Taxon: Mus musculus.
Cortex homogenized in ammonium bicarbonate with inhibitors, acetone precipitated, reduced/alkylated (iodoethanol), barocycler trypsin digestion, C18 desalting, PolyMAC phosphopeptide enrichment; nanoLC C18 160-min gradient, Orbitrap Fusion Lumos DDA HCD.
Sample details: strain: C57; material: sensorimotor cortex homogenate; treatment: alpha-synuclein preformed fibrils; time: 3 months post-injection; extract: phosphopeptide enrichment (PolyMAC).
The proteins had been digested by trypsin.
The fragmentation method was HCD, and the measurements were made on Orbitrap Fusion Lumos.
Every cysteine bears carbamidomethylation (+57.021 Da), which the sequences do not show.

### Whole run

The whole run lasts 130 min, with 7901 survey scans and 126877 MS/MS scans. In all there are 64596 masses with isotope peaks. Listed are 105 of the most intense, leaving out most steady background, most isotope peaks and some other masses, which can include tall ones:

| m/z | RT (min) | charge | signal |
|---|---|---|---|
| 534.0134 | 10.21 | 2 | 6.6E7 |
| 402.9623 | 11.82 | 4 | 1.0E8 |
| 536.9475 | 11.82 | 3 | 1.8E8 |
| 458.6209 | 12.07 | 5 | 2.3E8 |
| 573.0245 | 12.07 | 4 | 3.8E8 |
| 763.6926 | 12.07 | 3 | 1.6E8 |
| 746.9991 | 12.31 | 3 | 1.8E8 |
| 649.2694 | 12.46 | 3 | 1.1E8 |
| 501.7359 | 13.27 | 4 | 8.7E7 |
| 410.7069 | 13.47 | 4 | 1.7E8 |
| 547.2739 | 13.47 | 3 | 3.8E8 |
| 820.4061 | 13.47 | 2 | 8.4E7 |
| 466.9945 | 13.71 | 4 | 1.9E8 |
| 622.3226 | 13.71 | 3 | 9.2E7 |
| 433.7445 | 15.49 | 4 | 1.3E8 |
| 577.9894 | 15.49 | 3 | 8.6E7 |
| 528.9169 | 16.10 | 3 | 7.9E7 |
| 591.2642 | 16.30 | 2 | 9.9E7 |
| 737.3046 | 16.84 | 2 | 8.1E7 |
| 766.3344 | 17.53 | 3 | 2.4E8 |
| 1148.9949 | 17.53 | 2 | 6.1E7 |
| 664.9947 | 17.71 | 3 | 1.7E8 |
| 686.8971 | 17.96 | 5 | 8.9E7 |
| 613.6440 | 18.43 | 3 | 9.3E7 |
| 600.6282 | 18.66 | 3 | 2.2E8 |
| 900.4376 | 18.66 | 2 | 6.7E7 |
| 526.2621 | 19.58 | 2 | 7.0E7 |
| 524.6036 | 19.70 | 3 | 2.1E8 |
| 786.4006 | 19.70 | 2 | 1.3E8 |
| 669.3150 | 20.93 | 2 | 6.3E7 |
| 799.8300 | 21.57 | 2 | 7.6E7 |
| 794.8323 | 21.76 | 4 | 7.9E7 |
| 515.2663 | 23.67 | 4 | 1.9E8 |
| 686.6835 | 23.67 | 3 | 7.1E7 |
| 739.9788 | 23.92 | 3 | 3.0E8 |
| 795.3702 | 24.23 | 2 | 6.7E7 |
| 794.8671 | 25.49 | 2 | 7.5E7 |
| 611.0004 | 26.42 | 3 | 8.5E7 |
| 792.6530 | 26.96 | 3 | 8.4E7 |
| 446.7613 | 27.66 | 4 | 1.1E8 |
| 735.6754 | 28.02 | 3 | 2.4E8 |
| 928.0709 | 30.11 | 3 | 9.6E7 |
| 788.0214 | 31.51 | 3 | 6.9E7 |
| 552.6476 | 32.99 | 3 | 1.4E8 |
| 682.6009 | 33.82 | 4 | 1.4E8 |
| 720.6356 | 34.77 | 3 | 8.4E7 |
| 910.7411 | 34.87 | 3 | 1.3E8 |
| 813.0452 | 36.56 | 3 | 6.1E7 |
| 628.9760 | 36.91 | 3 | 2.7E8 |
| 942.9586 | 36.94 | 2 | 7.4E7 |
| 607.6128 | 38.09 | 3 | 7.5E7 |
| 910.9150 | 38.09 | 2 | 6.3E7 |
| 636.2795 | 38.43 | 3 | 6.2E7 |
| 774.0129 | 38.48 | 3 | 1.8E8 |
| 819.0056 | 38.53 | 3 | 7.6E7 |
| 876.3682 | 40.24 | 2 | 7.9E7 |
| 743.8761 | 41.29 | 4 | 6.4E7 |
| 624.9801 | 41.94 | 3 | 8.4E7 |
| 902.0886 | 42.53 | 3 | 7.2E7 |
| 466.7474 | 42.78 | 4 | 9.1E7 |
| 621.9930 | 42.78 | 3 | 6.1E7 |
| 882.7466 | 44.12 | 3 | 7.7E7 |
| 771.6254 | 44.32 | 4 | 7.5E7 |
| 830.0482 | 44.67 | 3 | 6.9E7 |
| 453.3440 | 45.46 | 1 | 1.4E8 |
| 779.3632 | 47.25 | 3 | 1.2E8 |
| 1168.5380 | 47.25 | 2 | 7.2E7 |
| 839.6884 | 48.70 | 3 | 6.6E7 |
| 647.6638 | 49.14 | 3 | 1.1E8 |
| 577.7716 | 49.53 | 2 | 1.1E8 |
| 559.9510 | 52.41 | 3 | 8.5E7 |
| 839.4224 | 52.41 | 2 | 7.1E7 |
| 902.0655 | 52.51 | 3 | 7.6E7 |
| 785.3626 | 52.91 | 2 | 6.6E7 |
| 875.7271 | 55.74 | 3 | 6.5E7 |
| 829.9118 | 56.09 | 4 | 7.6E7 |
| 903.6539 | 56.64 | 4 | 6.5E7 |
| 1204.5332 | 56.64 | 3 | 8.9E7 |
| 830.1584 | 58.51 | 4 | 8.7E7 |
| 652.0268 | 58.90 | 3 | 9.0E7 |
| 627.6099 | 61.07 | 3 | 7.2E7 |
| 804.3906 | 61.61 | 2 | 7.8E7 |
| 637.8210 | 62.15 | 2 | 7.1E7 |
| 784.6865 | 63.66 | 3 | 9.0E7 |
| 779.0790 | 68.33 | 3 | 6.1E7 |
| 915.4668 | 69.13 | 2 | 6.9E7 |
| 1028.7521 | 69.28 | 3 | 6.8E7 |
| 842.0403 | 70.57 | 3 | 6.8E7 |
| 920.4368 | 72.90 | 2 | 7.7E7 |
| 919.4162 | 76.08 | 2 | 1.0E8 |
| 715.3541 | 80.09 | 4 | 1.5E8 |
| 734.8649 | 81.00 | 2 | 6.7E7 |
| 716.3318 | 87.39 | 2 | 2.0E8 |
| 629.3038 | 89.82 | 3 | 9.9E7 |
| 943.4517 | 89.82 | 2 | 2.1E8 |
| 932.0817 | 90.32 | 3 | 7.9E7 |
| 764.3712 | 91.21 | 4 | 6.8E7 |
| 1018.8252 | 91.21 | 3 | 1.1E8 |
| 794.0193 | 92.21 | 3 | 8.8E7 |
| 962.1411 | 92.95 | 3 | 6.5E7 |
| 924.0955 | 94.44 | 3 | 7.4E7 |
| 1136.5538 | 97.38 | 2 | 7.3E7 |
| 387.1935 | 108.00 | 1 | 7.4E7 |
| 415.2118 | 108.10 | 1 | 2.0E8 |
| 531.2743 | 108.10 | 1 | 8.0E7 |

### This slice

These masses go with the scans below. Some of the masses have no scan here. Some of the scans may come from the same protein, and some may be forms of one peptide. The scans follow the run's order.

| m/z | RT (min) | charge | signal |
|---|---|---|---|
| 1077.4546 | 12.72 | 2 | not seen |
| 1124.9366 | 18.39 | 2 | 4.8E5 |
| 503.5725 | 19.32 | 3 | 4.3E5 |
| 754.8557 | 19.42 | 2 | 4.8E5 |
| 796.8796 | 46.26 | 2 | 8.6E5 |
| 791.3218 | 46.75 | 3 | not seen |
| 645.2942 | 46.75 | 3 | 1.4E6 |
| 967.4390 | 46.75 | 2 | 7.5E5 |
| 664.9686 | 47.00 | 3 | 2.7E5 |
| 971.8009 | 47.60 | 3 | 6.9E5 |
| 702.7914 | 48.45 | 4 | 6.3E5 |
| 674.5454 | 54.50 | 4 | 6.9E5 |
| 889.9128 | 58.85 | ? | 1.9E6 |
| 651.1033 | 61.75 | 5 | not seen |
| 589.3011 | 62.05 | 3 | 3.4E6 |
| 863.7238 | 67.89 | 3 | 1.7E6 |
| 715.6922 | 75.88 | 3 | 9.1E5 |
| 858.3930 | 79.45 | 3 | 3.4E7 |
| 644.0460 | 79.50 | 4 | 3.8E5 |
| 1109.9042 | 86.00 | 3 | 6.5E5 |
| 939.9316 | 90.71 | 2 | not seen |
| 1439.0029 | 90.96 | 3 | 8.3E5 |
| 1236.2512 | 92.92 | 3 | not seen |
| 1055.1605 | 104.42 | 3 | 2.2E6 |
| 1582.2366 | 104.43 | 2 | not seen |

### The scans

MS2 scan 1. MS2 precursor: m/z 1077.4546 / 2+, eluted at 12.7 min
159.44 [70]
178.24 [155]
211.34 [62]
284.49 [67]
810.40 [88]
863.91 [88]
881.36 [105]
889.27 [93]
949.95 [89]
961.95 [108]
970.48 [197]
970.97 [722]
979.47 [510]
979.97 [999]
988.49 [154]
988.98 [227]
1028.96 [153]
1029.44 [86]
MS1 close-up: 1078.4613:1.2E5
Peptide matches: none found

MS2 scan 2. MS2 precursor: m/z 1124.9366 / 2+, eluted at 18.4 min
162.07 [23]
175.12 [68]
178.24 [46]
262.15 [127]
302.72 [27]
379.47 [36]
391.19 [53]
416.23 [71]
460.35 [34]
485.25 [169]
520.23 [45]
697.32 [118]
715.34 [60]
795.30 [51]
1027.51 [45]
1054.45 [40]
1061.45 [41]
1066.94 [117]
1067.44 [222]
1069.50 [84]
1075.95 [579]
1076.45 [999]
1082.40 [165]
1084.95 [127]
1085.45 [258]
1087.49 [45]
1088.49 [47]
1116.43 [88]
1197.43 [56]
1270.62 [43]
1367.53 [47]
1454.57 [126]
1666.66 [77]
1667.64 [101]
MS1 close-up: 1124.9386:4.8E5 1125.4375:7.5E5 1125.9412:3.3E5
Peptide matches:
  SATRS[+79.9663]PDSGLDCGSEEEESR, 98%
Fragment matches: 175.12: y(1) | 262.15: y(2) | 391.19: y(3) | 520.23: y(4) | 1082.40: y(9) | 1197.43: y(10) | 1367.53: y(12) | 1454.57: y(13) | 416.23: b(4) | 795.30: b(7) | 485.25: b(5)-H3PO4 | 697.32: b(7)-H3PO4 | 1075.95: parent-H3PO4(2+) | 1116.43: parent-NH3(2+) | 1076.45: parent-H3PO4(2+)+i

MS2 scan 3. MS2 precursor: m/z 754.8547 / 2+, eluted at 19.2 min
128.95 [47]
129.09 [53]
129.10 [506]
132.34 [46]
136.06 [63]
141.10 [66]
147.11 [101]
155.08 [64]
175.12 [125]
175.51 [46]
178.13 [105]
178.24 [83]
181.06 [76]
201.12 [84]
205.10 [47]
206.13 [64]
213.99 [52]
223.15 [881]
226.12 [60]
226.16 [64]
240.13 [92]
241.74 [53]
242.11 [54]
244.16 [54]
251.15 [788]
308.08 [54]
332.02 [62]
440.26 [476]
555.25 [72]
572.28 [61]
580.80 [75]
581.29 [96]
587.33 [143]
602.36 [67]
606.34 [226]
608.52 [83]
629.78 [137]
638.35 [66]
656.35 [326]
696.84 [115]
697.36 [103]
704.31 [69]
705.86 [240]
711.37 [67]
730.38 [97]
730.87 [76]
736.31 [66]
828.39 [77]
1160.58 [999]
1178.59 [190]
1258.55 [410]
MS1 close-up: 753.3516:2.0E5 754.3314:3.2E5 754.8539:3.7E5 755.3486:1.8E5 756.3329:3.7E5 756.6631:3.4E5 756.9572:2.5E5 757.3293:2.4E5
Peptide matches:
  HLPGSGQQPS[+79.9663]PPAR, 90%
Fragment matches: 175.12: y(1) | 440.26: y(4) | 704.31: y(6) | 1258.55: y(12) | 629.78: y(12)(2+) | 251.15: b(2) | 606.34: y(6)-H3PO4 | 1160.58: y(12)-H3PO4 | 580.80: y(12)-H3PO4(2+) | 223.15: a(2) | 705.86: parent-H3PO4(2+) | 155.08: internal-PG | 226.12: internal-QP | 555.25: internal-PGSGQQ

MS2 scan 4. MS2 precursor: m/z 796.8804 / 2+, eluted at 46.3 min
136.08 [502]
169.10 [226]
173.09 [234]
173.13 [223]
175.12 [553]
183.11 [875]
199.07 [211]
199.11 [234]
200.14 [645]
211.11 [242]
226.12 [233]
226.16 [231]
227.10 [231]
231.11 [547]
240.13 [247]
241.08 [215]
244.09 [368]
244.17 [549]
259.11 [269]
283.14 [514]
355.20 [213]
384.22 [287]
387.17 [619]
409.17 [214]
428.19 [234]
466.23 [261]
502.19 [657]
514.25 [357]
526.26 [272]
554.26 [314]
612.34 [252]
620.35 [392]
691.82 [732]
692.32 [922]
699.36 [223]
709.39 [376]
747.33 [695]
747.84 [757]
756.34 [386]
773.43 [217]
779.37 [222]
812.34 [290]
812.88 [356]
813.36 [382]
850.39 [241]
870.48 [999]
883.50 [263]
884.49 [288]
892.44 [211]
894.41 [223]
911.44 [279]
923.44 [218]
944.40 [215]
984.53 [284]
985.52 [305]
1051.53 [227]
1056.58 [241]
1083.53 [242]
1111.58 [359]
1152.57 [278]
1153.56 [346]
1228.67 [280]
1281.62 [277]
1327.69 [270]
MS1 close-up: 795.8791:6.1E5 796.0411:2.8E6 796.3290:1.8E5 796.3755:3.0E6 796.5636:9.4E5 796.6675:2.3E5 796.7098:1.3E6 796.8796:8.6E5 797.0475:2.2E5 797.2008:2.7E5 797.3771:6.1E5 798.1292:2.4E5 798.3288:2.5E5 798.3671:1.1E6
Peptide matches:
  AGSVS[+79.9663]PGSPPYLQPR, 75%
  AGS[+79.9663]VSPGSPPYLQPR, 10%
Same sequence; the site is what is uncertain.
Fragment matches under the best match: 175.12: y(1) | 773.43: y(6) | 870.48: y(7) | 1111.58: y(10) | 136.08: Y immonium

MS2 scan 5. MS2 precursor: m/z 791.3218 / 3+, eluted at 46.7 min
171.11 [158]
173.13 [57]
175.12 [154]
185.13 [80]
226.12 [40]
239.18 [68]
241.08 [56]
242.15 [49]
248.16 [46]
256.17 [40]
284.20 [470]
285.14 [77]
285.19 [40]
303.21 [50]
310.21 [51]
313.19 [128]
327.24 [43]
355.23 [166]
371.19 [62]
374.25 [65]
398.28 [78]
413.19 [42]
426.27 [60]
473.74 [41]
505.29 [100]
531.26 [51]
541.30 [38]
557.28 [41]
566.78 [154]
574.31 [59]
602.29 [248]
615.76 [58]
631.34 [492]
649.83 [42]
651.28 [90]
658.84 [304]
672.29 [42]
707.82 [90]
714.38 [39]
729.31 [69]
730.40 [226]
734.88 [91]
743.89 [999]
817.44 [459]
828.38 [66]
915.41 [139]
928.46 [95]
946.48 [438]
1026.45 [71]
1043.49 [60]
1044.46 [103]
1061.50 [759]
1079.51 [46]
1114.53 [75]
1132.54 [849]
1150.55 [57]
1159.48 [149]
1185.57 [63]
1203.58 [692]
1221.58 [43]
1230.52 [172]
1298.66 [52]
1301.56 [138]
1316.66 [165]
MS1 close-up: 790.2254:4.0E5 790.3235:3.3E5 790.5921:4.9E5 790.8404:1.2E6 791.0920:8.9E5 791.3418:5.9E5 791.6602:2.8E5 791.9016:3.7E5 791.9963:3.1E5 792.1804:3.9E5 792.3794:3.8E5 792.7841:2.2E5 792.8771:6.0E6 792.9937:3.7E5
Peptide matches:
  APCRAGTEEEEEEEEQS[+79.9663]RR, 50%
Fragment matches: 175.12: y(1) | 1230.52: b(11) | 615.76: b(11)(2+) | 915.41: y(7)-H3PO4 | 1044.46: y(8)-H3PO4 | 413.19: b(8)-H2O(2+)

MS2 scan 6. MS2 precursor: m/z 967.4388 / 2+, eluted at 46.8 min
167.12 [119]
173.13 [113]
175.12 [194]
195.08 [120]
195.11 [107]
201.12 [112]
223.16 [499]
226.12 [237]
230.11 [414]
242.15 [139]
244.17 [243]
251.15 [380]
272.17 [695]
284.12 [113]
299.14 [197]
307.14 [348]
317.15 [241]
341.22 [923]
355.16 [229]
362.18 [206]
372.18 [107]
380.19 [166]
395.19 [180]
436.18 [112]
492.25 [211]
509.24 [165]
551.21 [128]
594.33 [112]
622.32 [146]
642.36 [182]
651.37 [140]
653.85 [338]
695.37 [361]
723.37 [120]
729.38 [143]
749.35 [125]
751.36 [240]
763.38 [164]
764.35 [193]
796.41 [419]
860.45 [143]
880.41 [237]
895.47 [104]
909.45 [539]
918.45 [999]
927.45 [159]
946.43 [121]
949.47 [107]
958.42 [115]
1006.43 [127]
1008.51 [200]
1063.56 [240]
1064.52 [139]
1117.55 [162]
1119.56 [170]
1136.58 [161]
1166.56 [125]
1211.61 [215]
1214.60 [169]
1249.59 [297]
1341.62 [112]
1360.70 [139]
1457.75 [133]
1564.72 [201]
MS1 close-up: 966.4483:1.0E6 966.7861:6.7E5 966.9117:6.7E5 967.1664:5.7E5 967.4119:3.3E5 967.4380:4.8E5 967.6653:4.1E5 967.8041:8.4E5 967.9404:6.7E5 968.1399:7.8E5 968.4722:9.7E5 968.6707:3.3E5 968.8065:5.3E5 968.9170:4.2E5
Peptide matches:
  EDGIDAVEVAADRPGS[+79.9663]PR, 90%
Fragment matches: 175.12: y(1) | 272.17: y(2) | 749.35: y(6) | 1006.43: y(9) | 1341.62: b(13) | 651.37: y(6)-H3PO4 | 1136.58: y(11)-H3PO4 | 653.85: y(13)-H3PO4(2+) | 796.41: y(16)-H3PO4(2+) | 1564.72: b(16)-H3PO4 | 918.45: parent-H3PO4(2+) | 958.42: parent-H2O(2+) | 242.15: internal-VAA

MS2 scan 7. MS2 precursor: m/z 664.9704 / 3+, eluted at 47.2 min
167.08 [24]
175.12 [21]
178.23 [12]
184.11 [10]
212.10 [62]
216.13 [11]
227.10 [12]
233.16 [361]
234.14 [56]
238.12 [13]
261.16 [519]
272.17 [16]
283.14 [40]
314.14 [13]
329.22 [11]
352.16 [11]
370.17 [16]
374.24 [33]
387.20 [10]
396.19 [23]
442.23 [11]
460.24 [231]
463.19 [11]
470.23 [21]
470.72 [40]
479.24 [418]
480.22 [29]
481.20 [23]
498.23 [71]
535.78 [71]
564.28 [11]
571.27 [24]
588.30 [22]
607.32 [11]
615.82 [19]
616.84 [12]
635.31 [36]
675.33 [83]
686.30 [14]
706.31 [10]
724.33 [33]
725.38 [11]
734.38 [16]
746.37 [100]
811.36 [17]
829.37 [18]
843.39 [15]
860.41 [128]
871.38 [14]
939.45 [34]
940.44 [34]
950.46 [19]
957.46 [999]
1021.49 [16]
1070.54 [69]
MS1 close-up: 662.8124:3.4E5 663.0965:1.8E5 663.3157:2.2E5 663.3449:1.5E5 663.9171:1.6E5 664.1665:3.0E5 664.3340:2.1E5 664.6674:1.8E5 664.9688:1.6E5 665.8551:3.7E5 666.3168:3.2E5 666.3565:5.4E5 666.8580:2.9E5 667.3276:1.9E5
Peptide matches: none found

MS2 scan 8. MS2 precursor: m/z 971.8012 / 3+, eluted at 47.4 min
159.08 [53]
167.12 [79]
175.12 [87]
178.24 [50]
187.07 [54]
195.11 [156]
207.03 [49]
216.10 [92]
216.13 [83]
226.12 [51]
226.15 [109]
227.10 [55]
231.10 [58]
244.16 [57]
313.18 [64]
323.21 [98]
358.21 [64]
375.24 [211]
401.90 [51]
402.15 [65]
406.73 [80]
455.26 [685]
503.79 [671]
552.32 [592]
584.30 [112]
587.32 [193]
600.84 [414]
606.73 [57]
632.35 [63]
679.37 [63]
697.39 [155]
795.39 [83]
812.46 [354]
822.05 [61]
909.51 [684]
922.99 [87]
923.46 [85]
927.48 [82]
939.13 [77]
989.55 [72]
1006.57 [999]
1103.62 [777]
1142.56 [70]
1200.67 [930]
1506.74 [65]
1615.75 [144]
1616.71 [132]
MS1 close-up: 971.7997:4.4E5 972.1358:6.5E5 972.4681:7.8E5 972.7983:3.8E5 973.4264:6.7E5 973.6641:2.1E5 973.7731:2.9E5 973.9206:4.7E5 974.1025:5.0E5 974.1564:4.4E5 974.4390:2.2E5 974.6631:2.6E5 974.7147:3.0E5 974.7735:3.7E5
Peptide matches:
  SKGS[+79.9663]LEITESQSADAEPPPPPKPDLSR, 75%
  S[+79.9663]KGSLEITESQSADAEPPPPPKPDLSR, 20%
Same sequence; the site is what is uncertain.
Fragment matches under the best match: 175.12: y(1) | 375.24: y(3) | 587.32: y(5) | 358.21: y(6)(2+) | 812.46: y(7) | 406.73: y(7)(2+) | 909.51: y(8) | 455.26: y(8)(2+) | 1006.57: y(9) | 503.79: y(9)(2+) | 1103.62: y(10) | 552.32: y(10)(2+) | 1200.67: y(11) | 600.84: y(11)(2+) | 216.13: b(2) | 989.55: y(9)-NH3 | 584.30: b(6)-H3PO4 | 697.39: b(7)-H3PO4 | 927.48: b(9)-H3PO4 | 1142.56: b(11)-H3PO4 | 1615.75: b(16)-H3PO4 | 939.13: parent-H3PO4(3+) | 159.08: internal-SA | 167.12: internal-PP-CO | 187.07: internal-AD | 195.11: internal-PP | 216.10: internal-SQ | 226.15: internal-PK | 227.10: internal-EP | 231.10: internal-TE | 323.21: internal-PPK

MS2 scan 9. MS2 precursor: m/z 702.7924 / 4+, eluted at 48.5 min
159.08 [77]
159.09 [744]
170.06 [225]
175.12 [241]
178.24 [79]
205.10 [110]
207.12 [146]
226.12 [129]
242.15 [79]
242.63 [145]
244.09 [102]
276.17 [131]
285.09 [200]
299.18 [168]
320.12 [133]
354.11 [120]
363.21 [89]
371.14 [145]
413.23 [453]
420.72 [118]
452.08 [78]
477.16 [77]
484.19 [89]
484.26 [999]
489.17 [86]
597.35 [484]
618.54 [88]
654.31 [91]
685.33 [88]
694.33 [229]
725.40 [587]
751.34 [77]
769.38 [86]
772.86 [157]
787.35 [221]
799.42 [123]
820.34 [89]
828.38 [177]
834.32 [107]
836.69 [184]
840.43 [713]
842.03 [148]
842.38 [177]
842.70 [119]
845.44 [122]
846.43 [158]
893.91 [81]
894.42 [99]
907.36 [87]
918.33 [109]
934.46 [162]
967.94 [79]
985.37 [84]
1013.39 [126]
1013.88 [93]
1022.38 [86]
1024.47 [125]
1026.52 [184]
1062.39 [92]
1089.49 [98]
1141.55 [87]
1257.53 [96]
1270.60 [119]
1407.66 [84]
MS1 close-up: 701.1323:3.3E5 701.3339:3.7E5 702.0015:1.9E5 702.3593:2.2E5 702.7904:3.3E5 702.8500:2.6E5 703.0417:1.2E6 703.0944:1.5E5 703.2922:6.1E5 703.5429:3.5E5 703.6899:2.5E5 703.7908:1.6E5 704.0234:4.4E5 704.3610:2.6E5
Peptide matches:
  WDS[+79.9663]YENFNQHHEDSVDGALAHTR, 98%
Fragment matches: 175.12: y(1) | 276.17: y(2) | 413.23: y(3) | 207.12: y(3)(2+) | 484.26: y(4) | 242.63: y(4)(2+) | 597.35: y(5) | 299.18: y(5)(2+) | 725.40: y(7) | 363.21: y(7)(2+) | 840.43: y(8) | 420.72: y(8)(2+) | 1026.52: y(10) | 1141.55: y(11) | 1270.60: y(12) | 1407.66: y(13) | 772.86: y(14)(2+) | 893.91: y(16)(2+) | 1024.47: y(18)(2+) | 828.38: y(15)-NH3(2+) | 371.14: b(3)-H3PO4 | 242.15: internal-GAL | 244.09: internal-EN | 159.09: W immonium | 894.42: y(16)(2+)+i

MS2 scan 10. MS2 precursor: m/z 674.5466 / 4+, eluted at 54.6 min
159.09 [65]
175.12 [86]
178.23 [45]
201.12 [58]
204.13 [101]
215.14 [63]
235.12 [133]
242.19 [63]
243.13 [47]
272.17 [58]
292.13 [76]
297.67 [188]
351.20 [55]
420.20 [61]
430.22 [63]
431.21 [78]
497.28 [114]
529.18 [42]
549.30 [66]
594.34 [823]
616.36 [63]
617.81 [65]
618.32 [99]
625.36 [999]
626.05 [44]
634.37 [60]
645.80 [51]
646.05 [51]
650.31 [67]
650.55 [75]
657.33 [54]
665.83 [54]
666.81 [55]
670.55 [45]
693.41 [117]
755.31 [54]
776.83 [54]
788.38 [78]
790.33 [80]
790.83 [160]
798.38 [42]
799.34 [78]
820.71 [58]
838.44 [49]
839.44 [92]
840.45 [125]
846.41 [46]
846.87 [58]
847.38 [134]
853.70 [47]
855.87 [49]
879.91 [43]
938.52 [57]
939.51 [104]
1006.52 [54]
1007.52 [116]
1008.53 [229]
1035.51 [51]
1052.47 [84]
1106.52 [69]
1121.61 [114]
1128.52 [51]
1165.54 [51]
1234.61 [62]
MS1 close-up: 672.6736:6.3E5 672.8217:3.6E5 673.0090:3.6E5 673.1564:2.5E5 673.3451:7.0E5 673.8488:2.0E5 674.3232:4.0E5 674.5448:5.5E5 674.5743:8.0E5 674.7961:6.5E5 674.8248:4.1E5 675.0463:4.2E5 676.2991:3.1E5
Peptide matches:
  HPSYRS[+79.9663]EPSLEPESFRS[+79.9663]PTFGK, 25%
  HPS[+79.9663]YRSEPSLEPESFRS[+79.9663]PTFGK, 25%
  HPSYRS[+79.9663]EPSLEPES[+79.9663]FRSPTFGK, 15%
  HPS[+79.9663]YRSEPSLEPES[+79.9663]FRSPTFGK, 15%
Same sequence; the site is what is uncertain.
Fragment matches under the best match: 204.13: y(2) | 351.20: y(3) | 549.30: y(5) | 1106.52: y(9) | 666.81: y(11)(2+) | 879.91: y(15)(2+) | 235.12: b(2) | 618.32: y(6)-H3PO4 | 1008.53: y(9)-H3PO4 | 1234.61: y(11)-H3PO4 | 617.81: y(11)-H3PO4(2+) | 420.20: b(7)-H3PO4(2+)

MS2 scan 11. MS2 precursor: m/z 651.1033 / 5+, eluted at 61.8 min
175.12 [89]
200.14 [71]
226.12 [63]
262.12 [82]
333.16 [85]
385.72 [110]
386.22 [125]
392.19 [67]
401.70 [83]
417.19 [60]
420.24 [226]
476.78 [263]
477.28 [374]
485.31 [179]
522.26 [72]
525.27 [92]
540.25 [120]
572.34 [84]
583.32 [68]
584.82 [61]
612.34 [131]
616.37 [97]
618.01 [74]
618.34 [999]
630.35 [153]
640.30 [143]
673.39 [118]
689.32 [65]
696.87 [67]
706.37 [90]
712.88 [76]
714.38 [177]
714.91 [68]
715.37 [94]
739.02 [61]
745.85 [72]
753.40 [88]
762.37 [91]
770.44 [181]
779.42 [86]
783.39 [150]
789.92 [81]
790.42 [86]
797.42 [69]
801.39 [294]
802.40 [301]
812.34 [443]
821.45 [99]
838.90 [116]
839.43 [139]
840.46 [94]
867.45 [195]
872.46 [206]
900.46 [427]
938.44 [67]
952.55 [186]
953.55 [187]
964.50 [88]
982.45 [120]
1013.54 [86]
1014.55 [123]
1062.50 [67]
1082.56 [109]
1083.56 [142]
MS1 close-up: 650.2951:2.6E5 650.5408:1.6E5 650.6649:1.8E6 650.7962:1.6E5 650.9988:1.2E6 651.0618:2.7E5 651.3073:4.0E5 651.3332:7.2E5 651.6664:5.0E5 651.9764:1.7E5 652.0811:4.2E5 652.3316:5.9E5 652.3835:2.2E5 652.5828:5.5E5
Peptide matches:
  MEGKGDVMSTACGTPGY[+79.9663]VAPEVLAQKPYSK, 30%
  MEGKGDVMSTACGT[+79.9663]PGYVAPEVLAQKPYSK, 5%
Same sequence; the site is what is uncertain.
Fragment matches under the best match: 821.45: y(7) | 630.35: y(11)(2+) | 477.28: y(13)(3+) | 964.50: y(17)(2+)

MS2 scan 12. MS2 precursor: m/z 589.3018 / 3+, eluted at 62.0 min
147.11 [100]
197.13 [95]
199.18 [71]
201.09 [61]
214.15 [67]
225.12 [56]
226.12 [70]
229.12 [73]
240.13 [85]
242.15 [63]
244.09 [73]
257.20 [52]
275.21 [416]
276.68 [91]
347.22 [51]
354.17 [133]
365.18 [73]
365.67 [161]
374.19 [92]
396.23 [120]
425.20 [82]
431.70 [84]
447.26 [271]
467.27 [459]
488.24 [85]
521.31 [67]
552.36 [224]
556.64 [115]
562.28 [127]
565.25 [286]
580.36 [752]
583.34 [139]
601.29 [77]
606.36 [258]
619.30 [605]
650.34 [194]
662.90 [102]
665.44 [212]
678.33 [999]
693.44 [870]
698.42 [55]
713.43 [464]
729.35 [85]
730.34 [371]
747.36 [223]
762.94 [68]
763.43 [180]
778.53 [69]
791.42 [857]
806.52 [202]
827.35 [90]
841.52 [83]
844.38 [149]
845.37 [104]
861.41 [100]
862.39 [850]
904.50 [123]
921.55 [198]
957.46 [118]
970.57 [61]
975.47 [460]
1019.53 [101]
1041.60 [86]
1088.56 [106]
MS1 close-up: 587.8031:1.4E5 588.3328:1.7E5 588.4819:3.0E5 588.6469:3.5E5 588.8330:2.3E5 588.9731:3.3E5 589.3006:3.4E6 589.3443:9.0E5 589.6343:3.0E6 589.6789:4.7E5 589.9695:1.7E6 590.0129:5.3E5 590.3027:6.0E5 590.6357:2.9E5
Peptide matches:
  [+42.0106]-MLFMLIPMATGNQTR, 75%
Fragment matches: 747.36: y(7) | 374.19: y(7)(2+) | 975.47: y(9) | 488.24: y(9)(2+) | 1088.56: y(10) | 565.25: b(4) | 678.33: b(5) | 791.42: b(6) | 1019.53: b(8) | 729.35: y(7)-H2O | 730.34: y(7)-NH3 | 365.18: y(7)-H2O(2+) | 365.67: y(7)-NH3(2+) | 957.46: y(9)-H2O | 650.34: a(5)

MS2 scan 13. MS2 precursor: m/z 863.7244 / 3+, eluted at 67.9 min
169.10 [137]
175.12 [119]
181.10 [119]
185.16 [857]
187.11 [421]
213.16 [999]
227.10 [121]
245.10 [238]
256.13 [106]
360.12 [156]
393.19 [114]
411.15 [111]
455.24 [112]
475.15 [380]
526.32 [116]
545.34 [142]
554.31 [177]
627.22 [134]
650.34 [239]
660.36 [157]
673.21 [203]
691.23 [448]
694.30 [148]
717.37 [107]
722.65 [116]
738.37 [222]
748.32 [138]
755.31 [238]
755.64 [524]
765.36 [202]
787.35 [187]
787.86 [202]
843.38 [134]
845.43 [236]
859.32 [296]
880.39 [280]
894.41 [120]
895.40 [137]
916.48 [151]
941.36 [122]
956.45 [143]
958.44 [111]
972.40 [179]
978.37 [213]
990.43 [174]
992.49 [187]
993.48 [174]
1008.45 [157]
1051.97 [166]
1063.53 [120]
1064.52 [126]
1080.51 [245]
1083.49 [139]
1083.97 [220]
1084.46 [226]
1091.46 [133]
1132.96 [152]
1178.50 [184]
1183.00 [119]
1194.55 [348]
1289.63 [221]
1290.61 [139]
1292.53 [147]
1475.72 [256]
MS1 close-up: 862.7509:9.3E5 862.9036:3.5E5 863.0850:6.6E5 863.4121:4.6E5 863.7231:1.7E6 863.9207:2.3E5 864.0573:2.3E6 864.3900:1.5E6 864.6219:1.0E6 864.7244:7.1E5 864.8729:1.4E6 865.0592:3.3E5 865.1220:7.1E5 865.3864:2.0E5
Peptide matches:
  LVLPM[+15.9949]DDSEPALNSLDDTRHS[+79.9663]PA, 95%
Fragment matches: 187.11: y(2) | 748.32: y(6) | 978.37: y(8) | 1091.46: y(9) | 1178.50: y(10) | 1292.53: y(11) | 787.35: y(14)(2+) | 895.40: y(16)(2+) | 755.31: y(20)(3+) | 213.16: b(2) | 169.10: y(2)-H2O | 256.13: y(3)-H3PO4 | 393.19: y(4)-H3PO4 | 650.34: y(6)-H3PO4 | 765.36: y(7)-H3PO4 | 880.39: y(8)-H3PO4 | 993.48: y(9)-H3PO4 | 1080.51: y(10)-H3PO4 | 1194.55: y(11)-H3PO4 | 694.30: y(12)-H2O(2+) | 1475.72: y(14)-H3PO4 | 738.37: y(14)-H3PO4(2+) | 843.38: y(15)-NH3(2+) | 1083.49: y(20)-H3PO4(2+) | 185.16: a(2) | 227.10: internal-EP | 245.10: internal-PM[+15.9949] | 360.12: internal-PM[+15.9949]D | 475.15: internal-PM[+15.9949]DD | 691.23: internal-PM[+15.9949]DDSE | 755.64: y(20)(3+)+i | 787.86: y(14)(2+)+i

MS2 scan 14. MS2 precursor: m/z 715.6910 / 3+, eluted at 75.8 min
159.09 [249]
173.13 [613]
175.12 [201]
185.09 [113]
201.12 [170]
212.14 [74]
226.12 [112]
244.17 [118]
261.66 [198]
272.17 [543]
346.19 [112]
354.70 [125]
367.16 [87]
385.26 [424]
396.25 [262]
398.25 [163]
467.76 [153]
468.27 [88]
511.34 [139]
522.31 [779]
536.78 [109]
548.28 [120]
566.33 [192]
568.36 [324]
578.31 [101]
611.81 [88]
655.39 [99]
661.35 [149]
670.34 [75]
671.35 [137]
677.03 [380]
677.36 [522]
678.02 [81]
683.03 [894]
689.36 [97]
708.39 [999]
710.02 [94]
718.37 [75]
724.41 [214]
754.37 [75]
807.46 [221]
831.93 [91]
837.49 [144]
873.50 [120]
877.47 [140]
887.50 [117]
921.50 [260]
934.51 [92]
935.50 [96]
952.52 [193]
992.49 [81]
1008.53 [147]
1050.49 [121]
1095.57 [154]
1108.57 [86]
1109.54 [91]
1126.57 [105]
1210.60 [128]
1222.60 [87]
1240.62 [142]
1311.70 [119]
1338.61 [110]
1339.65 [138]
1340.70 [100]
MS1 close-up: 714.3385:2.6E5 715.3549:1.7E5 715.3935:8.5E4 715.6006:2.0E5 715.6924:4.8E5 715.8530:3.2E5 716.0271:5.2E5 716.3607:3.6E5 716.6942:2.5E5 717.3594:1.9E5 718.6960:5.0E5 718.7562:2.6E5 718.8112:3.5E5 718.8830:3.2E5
Peptide matches:
  RLQLGSS[+79.9663]LDSSNVWHLPR, 95%
  RLQLGS[+79.9663]SLDSSNVWHLPR, 5%
Same sequence; the site is what is uncertain.
Fragment matches under the best match: 175.12: y(1) | 272.17: y(2) | 385.26: y(3) | 522.31: y(4) | 261.66: y(4)(2+) | 708.39: y(5) | 354.70: y(5)(2+) | 807.46: y(6) | 921.50: y(7) | 1008.53: y(8) | 1095.57: y(9) | 548.28: y(9)(2+) | 1210.60: y(10) | 398.25: b(3) | 511.34: b(4) | 568.36: b(5) | 655.39: b(6) | 1050.49: b(9) | 1338.61: b(12) | 346.19: y(5)-NH3(2+) | 724.41: b(7)-H3PO4 | 837.49: b(8)-H3PO4 | 952.52: b(9)-H3PO4 | 1126.57: b(11)-H3PO4 | 1240.62: b(12)-H3PO4 | 670.34: b(13)-H3PO4(2+) | 831.93: b(15)-H3PO4(2+) | 683.03: parent-H3PO4(3+) | 710.02: parent-NH3(3+) | 159.09: W immonium

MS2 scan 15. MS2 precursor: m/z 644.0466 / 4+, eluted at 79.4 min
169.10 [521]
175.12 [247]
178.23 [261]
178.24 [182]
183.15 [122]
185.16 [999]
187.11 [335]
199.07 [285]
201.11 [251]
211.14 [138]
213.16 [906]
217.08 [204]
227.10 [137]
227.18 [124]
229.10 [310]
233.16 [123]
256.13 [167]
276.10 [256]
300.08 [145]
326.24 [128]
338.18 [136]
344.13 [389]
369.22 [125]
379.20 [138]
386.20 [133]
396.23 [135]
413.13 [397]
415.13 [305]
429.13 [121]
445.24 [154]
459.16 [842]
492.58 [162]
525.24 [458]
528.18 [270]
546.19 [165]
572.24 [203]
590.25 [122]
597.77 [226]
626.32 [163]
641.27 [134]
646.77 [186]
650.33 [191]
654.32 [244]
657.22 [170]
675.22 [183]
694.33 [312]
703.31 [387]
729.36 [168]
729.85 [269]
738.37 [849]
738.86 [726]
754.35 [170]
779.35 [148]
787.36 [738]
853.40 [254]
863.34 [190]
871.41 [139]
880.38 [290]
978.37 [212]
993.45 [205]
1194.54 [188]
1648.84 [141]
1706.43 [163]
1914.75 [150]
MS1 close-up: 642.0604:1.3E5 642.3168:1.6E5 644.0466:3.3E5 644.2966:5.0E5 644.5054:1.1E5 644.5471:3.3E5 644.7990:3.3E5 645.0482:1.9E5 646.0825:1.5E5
Compared with scan 13, this peptide measures about 15.99 Da lighter. Recurring here: that scan's b(2), y(2), y(8) and y(14)(2+).
Peptide matches:
  LVLPMDDSEPALNSLDDTRHS[+79.9663]PA, 95%
Fragment matches: 187.11: y(2) | 863.34: y(7) | 978.37: y(8) | 646.77: y(11)(2+) | 703.31: y(12)(2+) | 787.36: y(14)(2+) | 525.24: y(14)(3+) | 213.16: b(2) | 326.24: b(3) | 169.10: y(2)-H2O | 256.13: y(3)-H3PO4 | 650.33: y(6)-H3PO4 | 880.38: y(8)-H3PO4 | 1194.54: y(11)-H3PO4 | 597.77: y(11)-H3PO4(2+) | 654.32: y(12)-H3PO4(2+) | 738.37: y(14)-H3PO4(2+) | 185.16: a(2) | 183.15: internal-LP-CO | 199.07: internal-SE-H2O | 201.11: internal-PM-CO | 211.14: internal-LP | 217.08: internal-SE | 227.10: internal-EP | 229.10: internal-PM | 344.13: internal-PMD | 386.20: internal-ALNS | 396.23: internal-PALN | 459.16: internal-PMDD | 546.19: internal-PMDDS

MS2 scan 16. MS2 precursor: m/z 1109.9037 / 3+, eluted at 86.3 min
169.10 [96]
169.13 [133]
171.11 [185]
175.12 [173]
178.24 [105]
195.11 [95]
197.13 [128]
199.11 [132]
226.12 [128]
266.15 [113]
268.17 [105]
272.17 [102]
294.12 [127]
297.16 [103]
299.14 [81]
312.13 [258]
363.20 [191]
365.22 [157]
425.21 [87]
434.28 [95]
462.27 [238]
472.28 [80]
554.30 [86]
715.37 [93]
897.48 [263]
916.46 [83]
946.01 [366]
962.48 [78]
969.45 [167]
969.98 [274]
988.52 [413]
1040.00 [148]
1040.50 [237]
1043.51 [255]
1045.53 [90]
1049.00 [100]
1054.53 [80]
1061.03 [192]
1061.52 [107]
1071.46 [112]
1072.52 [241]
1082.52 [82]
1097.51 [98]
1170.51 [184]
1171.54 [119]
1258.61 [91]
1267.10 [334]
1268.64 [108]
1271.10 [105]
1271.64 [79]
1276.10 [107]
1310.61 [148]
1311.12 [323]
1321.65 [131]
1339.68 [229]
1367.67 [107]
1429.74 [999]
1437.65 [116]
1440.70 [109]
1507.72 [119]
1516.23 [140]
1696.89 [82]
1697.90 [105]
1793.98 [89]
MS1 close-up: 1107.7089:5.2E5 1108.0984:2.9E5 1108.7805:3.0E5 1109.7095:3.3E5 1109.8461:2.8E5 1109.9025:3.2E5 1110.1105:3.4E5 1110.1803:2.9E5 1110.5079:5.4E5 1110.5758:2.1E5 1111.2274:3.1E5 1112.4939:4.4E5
Peptide matches:
  KLS[+79.9663]TTGSSDGGVPVAPPPAVPSSGLPASVMTNIR, 25%
  KLSTTGS[+79.9663]SDGGVPVAPPPAVPSSGLPASVMTNIR, 20%
  KLSTTGSS[+79.9663]DGGVPVAPPPAVPSSGLPASVMTNIR, 15%
  KLST[+79.9663]TGSSDGGVPVAPPPAVPSSGLPASVMTNIR, 15%
Same sequence; the site is what is uncertain.
Fragment matches under the best match: 175.12: y(1) | 988.52: y(9) | 1429.74: y(14) | 715.37: y(14)(2+) | 1696.89: y(17) | 1793.98: y(18) | 897.48: y(18)(2+) | 946.01: y(19)(2+) | 1071.46: b(11) | 1170.51: b(12) | 1437.65: b(15) | 1072.52: b(12)-H3PO4 | 1268.64: b(14)-H3PO4 | 1339.68: b(15)-H3PO4 | 266.15: internal-APP | 268.17: internal-PVA | 363.20: internal-APPP | 365.22: internal-PVAP | 462.27: internal-PVAPP | 1697.90: y(17)+i

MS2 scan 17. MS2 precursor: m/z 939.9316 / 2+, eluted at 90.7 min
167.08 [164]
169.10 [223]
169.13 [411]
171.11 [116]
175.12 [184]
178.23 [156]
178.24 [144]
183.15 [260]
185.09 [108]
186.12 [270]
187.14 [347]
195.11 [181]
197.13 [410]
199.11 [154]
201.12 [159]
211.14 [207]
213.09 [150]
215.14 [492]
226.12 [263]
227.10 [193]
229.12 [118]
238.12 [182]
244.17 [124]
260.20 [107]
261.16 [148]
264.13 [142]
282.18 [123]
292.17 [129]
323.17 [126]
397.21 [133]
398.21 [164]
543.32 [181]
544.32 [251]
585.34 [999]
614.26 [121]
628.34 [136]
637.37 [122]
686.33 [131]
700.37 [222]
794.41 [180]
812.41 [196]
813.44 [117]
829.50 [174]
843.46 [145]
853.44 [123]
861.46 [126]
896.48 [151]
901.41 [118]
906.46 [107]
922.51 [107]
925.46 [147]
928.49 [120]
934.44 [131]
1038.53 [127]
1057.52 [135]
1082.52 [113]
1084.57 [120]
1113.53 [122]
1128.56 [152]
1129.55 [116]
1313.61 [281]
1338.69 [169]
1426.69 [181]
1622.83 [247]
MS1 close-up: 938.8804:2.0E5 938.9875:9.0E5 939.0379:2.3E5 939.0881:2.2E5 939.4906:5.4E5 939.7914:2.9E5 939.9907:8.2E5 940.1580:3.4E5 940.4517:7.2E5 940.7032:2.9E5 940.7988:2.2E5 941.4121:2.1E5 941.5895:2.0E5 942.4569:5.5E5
Peptide matches: no confident match

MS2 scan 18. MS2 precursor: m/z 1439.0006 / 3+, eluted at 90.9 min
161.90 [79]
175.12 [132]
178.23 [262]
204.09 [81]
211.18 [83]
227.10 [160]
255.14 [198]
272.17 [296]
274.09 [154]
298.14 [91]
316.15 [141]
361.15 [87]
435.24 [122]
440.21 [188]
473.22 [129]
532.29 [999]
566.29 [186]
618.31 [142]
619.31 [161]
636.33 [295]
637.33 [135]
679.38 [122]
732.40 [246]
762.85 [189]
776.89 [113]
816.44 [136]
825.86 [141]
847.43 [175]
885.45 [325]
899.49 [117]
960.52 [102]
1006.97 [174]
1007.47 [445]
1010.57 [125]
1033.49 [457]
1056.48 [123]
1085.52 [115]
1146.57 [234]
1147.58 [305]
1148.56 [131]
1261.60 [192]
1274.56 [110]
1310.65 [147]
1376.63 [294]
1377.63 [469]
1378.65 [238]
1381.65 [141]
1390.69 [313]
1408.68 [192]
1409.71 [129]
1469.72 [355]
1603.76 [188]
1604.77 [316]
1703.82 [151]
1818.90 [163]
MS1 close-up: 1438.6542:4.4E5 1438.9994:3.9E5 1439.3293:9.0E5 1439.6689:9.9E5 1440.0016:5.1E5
Peptide matches:
  DSILHLHS[+79.9663]PTQVDSGITDNGGGTLDVNIDDIGEDTVPYPR picked at isotope +2, 70%
  DSILHLHSPTQVDS[+79.9663]GITDNGGGTLDVNIDDIGEDTVPYPR picked at isotope +2, 5%
Same sequence; the site is what is uncertain.
Fragment matches under the best match: 175.12: y(1) | 272.17: y(2) | 435.24: y(3) | 532.29: y(4) | 732.40: y(6) | 847.43: y(7) | 1033.49: y(9) | 1146.57: y(10) | 1261.60: y(11) | 1376.63: y(12) | 1603.76: y(14) | 316.15: b(3) | 566.29: b(5) | 679.38: b(6) | 816.44: b(7) | 255.14: y(2)-NH3 | 298.14: b(3)-H2O | 885.45: b(8)-H3PO4 | 825.86: b(15)-NH3(2+) | 1006.97: b(19)-H3PO4(2+) | 1377.63: y(12)+i | 1604.77: y(14)+i

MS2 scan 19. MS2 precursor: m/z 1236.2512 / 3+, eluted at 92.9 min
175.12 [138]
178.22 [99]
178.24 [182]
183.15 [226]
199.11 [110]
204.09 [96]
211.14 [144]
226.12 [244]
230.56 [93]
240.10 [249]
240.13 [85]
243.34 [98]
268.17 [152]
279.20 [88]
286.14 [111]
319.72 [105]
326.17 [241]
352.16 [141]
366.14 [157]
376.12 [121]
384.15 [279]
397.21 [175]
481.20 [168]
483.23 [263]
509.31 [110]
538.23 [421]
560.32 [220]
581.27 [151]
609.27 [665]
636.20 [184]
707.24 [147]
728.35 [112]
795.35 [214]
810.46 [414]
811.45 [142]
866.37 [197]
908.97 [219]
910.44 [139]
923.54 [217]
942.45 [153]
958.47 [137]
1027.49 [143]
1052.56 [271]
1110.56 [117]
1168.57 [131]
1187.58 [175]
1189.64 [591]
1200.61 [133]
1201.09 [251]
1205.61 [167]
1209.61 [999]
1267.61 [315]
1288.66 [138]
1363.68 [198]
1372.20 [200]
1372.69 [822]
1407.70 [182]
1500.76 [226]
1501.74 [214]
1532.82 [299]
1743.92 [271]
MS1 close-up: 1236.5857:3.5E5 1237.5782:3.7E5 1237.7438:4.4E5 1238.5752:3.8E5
Peptide matches:
  [+42.0106]-SQGS[+79.9663]PGAWAPLDPTSGSSASPNPFVHELHLSGLQR, 80%
  [+42.0106]-S[+79.9663]QGSPGAWAPLDPTSGSSASPNPFVHELHLSGLQR, 10%
Same sequence; the site is what is uncertain.
Fragment matches under the best match: 175.12: y(1) | 560.32: y(5) | 810.46: y(7) | 923.54: y(8) | 1189.64: y(10) | 1532.82: y(13) | 1743.92: y(15) | 1110.56: y(21)(2+) | 1209.61: y(23)(2+) | 1372.20: y(26)(2+) | 1407.70: y(27)(2+) | 1500.76: y(28)(2+) | 636.20: b(6) | 707.24: b(7) | 1200.61: y(23)-H2O(2+) | 1201.09: y(23)-NH3(2+) | 1363.68: y(26)-NH3(2+) | 240.10: b(2)-H2O | 384.15: b(4)-H3PO4 | 481.20: b(5)-H3PO4 | 538.23: b(6)-H3PO4 | 609.27: b(7)-H3PO4 | 795.35: b(8)-H3PO4 | 866.37: b(9)-H3PO4 | 183.15: internal-PL-CO | 199.11: internal-PT | 211.14: internal-PL | 226.12: internal-PGA | 326.17: internal-PLD | 397.21: internal-APLD | 483.23: internal-PGAWA

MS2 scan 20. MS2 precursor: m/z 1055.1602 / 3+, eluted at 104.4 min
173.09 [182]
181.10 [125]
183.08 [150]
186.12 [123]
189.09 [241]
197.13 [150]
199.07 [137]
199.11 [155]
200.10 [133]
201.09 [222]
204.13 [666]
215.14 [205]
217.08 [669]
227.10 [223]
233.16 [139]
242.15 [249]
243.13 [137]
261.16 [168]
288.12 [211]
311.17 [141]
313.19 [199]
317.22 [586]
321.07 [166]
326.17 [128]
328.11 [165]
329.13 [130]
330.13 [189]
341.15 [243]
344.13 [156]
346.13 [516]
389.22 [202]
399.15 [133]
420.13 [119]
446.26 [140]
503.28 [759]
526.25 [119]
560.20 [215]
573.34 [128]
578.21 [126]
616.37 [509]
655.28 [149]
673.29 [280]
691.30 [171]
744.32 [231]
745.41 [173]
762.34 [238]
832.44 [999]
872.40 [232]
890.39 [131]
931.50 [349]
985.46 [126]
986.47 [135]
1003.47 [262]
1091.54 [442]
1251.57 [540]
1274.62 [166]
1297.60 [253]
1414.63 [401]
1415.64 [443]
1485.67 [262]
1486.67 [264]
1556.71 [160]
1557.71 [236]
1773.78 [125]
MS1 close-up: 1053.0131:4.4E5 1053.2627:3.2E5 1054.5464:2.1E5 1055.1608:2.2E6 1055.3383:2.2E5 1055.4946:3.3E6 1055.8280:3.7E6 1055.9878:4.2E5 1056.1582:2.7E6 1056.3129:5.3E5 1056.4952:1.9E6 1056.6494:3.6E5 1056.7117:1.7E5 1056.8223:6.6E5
Peptide matches:
  SEEMTLAQLFLQSEAAYCCVSELGELGK, 99%
Fragment matches: 204.13: y(2) | 317.22: y(3) | 446.26: y(4) | 503.28: y(5) | 616.37: y(6) | 745.41: y(7) | 832.44: y(8) | 931.50: y(9) | 1091.54: y(10) | 1251.57: y(11) | 1414.63: y(12) | 1485.67: y(13) | 1556.71: y(14) | 217.08: b(2) | 346.13: b(3) | 578.21: b(5) | 691.30: b(6) | 762.34: b(7) | 890.39: b(8) | 1003.47: b(9) | 186.12: y(2)-H2O | 199.07: b(2)-H2O | 328.11: b(3)-H2O | 560.20: b(5)-H2O | 673.29: b(6)-H2O | 744.32: b(7)-H2O | 985.46: b(9)-H2O | 189.09: a(2) | 173.09: internal-EA-CO | 183.08: internal-EA-H2O | 197.13: internal-TL-H2O | 200.10: internal-AQ | 201.09: internal-EA | 215.14: internal-TL | 233.16: internal-LF-CO | 242.15: internal-QL | 243.13: internal-EL | 261.16: internal-LF | 288.12: internal-SEA | 313.19: internal-LAQ | 321.07: internal-CC | 389.22: internal-QLF | 420.13: internal-CCV | 986.47: b(9)-H2O+i | 1415.64: y(12)+i | 1486.67: y(13)+i | 1557.71: y(14)+i

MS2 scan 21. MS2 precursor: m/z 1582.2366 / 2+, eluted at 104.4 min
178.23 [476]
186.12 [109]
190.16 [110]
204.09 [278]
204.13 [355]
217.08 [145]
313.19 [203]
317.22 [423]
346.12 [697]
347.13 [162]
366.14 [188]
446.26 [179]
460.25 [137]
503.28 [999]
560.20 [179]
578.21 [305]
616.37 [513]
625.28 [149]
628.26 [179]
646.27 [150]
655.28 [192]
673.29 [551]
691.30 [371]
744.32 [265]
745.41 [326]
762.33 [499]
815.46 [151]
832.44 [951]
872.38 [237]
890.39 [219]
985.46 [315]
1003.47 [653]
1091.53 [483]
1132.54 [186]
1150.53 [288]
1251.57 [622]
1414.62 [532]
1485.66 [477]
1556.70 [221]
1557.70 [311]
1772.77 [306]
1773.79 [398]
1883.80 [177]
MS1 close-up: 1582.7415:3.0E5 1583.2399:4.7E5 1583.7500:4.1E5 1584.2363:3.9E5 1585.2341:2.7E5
Same neutral mass as scan 20, in a different charge state and at about the same time. The peaks in common include scan 20's y(6), y(7), y(8), y(10), y(11), y(12), y(13) and y(14).
Peptide matches:
  SEEMTLAQLFLQSEAAYCCVSELGELGK, 99%
Fragment matches: 204.13: y(2) | 317.22: y(3) | 446.26: y(4) | 503.28: y(5) | 616.37: y(6) | 745.41: y(7) | 832.44: y(8) | 1091.53: y(10) | 1251.57: y(11) | 1414.62: y(12) | 1485.66: y(13) | 1556.70: y(14) | 1772.77: y(16) | 217.08: b(2) | 346.12: b(3) | 578.21: b(5) | 691.30: b(6) | 762.33: b(7) | 890.39: b(8) | 1003.47: b(9) | 1150.53: b(10) | 186.12: y(2)-H2O | 1883.80: y(17)-NH3 | 560.20: b(5)-H2O | 673.29: b(6)-H2O | 744.32: b(7)-H2O | 872.38: b(8)-H2O | 985.46: b(9)-H2O | 1132.54: b(10)-H2O | 313.19: internal-LAQ | 460.25: internal-AQLF | 1557.70: y(14)+i | 1773.79: y(16)+i

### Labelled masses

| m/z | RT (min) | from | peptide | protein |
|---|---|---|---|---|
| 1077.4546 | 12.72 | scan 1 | unknown | - |
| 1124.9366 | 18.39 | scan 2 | SATRS[+79.9663]PDSGLDCGSEEEESR | Rimbp2 |
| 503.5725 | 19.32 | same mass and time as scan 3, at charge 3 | HLPGSGQQPS[+79.9663]PPAR | Tns2 |
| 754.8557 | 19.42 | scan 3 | HLPGSGQQPS[+79.9663]PPAR | Tns2 |
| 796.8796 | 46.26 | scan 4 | AGSVS[+79.9663]PGSPPYLQPR (site uncertain) | Tns2 |
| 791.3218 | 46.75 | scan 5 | APCRAGTEEEEEEEEQS[+79.9663]RR (uncertain) | - |
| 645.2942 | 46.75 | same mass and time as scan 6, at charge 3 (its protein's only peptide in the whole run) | EDGIDAVEVAADRPGS[+79.9663]PR | Sde2 (rests on one peptide) |
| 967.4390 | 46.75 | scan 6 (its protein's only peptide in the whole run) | EDGIDAVEVAADRPGS[+79.9663]PR | Sde2 (rests on one peptide) |
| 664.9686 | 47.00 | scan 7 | unknown | - |
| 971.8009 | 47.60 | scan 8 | SKGS[+79.9663]LEITESQSADAEPPPPPKPDLSR (site uncertain) | Zdhhc5 |
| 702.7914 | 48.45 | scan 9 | WDS[+79.9663]YENFNQHHEDSVDGALAHTR | Tns2 |
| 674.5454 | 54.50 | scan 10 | HPSYRS[+79.9663]EPSLEPESFRS[+79.9663]PTFGK (site uncertain) | Zdhhc5 |
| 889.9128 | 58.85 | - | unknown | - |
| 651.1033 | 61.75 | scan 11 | MEGKGDVMSTACGTPGY[+79.9663]VAPEVLAQKPYSK (only a guess) | Camk1d, if the peptide is right |
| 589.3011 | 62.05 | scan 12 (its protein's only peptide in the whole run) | [+42.0106]-MLFMLIPMATGNQTR (uncertain) | Or10a5, if the peptide is right (rests on one peptide) |
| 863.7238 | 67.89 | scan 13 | LVLPM[+15.9949]DDSEPALNSLDDTRHS[+79.9663]PA | Slc9a6 |
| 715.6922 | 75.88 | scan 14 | RLQLGSS[+79.9663]LDSSNVWHLPR (site uncertain) | a variant or close relative of Camk1d |
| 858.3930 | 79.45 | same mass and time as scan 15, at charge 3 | LVLPMDDSEPALNSLDDTRHS[+79.9663]PA | Slc9a6 |
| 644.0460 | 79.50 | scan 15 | LVLPMDDSEPALNSLDDTRHS[+79.9663]PA | Slc9a6 |
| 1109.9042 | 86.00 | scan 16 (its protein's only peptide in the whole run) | KLS[+79.9663]TTGSSDGGVPVAPPPAVPSSGLPASVMTNIR (only a guess) | Tsc22d1, if the peptide is right (rests on one peptide) |
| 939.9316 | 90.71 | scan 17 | unknown | - |
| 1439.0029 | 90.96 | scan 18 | DSILHLHS[+79.9663]PTQVDSGITDNGGGTLDVNIDDIGEDTVPYPR picked at isotope +2 (uncertain) | Rimbp2, if the peptide is right |
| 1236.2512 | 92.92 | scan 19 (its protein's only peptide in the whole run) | [+42.0106]-SQGS[+79.9663]PGAWAPLDPTSGSSASPNPFVHELHLSGLQR (site uncertain) | Lpcat4 (rests on one peptide) |
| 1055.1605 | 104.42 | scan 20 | SEEMTLAQLFLQSEAAYCCVSELGELGK | Atp6v0a1 |
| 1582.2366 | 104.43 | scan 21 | SEEMTLAQLFLQSEAAYCCVSELGELGK | Atp6v0a1 |

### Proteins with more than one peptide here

- Scans 3, 4 and 9: 3 peptides of Tensin-2 (Tns2, Q8CGB6). These scans cover residues 453-475, 828-842 and 1078-1091 of its 1400 residues.
- Scans 8 and 10: 2 peptides of Palmitoyltransferase ZDHHC5 (Zdhhc5, Q8VDZ4). These scans cover residues 296-322 and 393-414 of its 715 residues.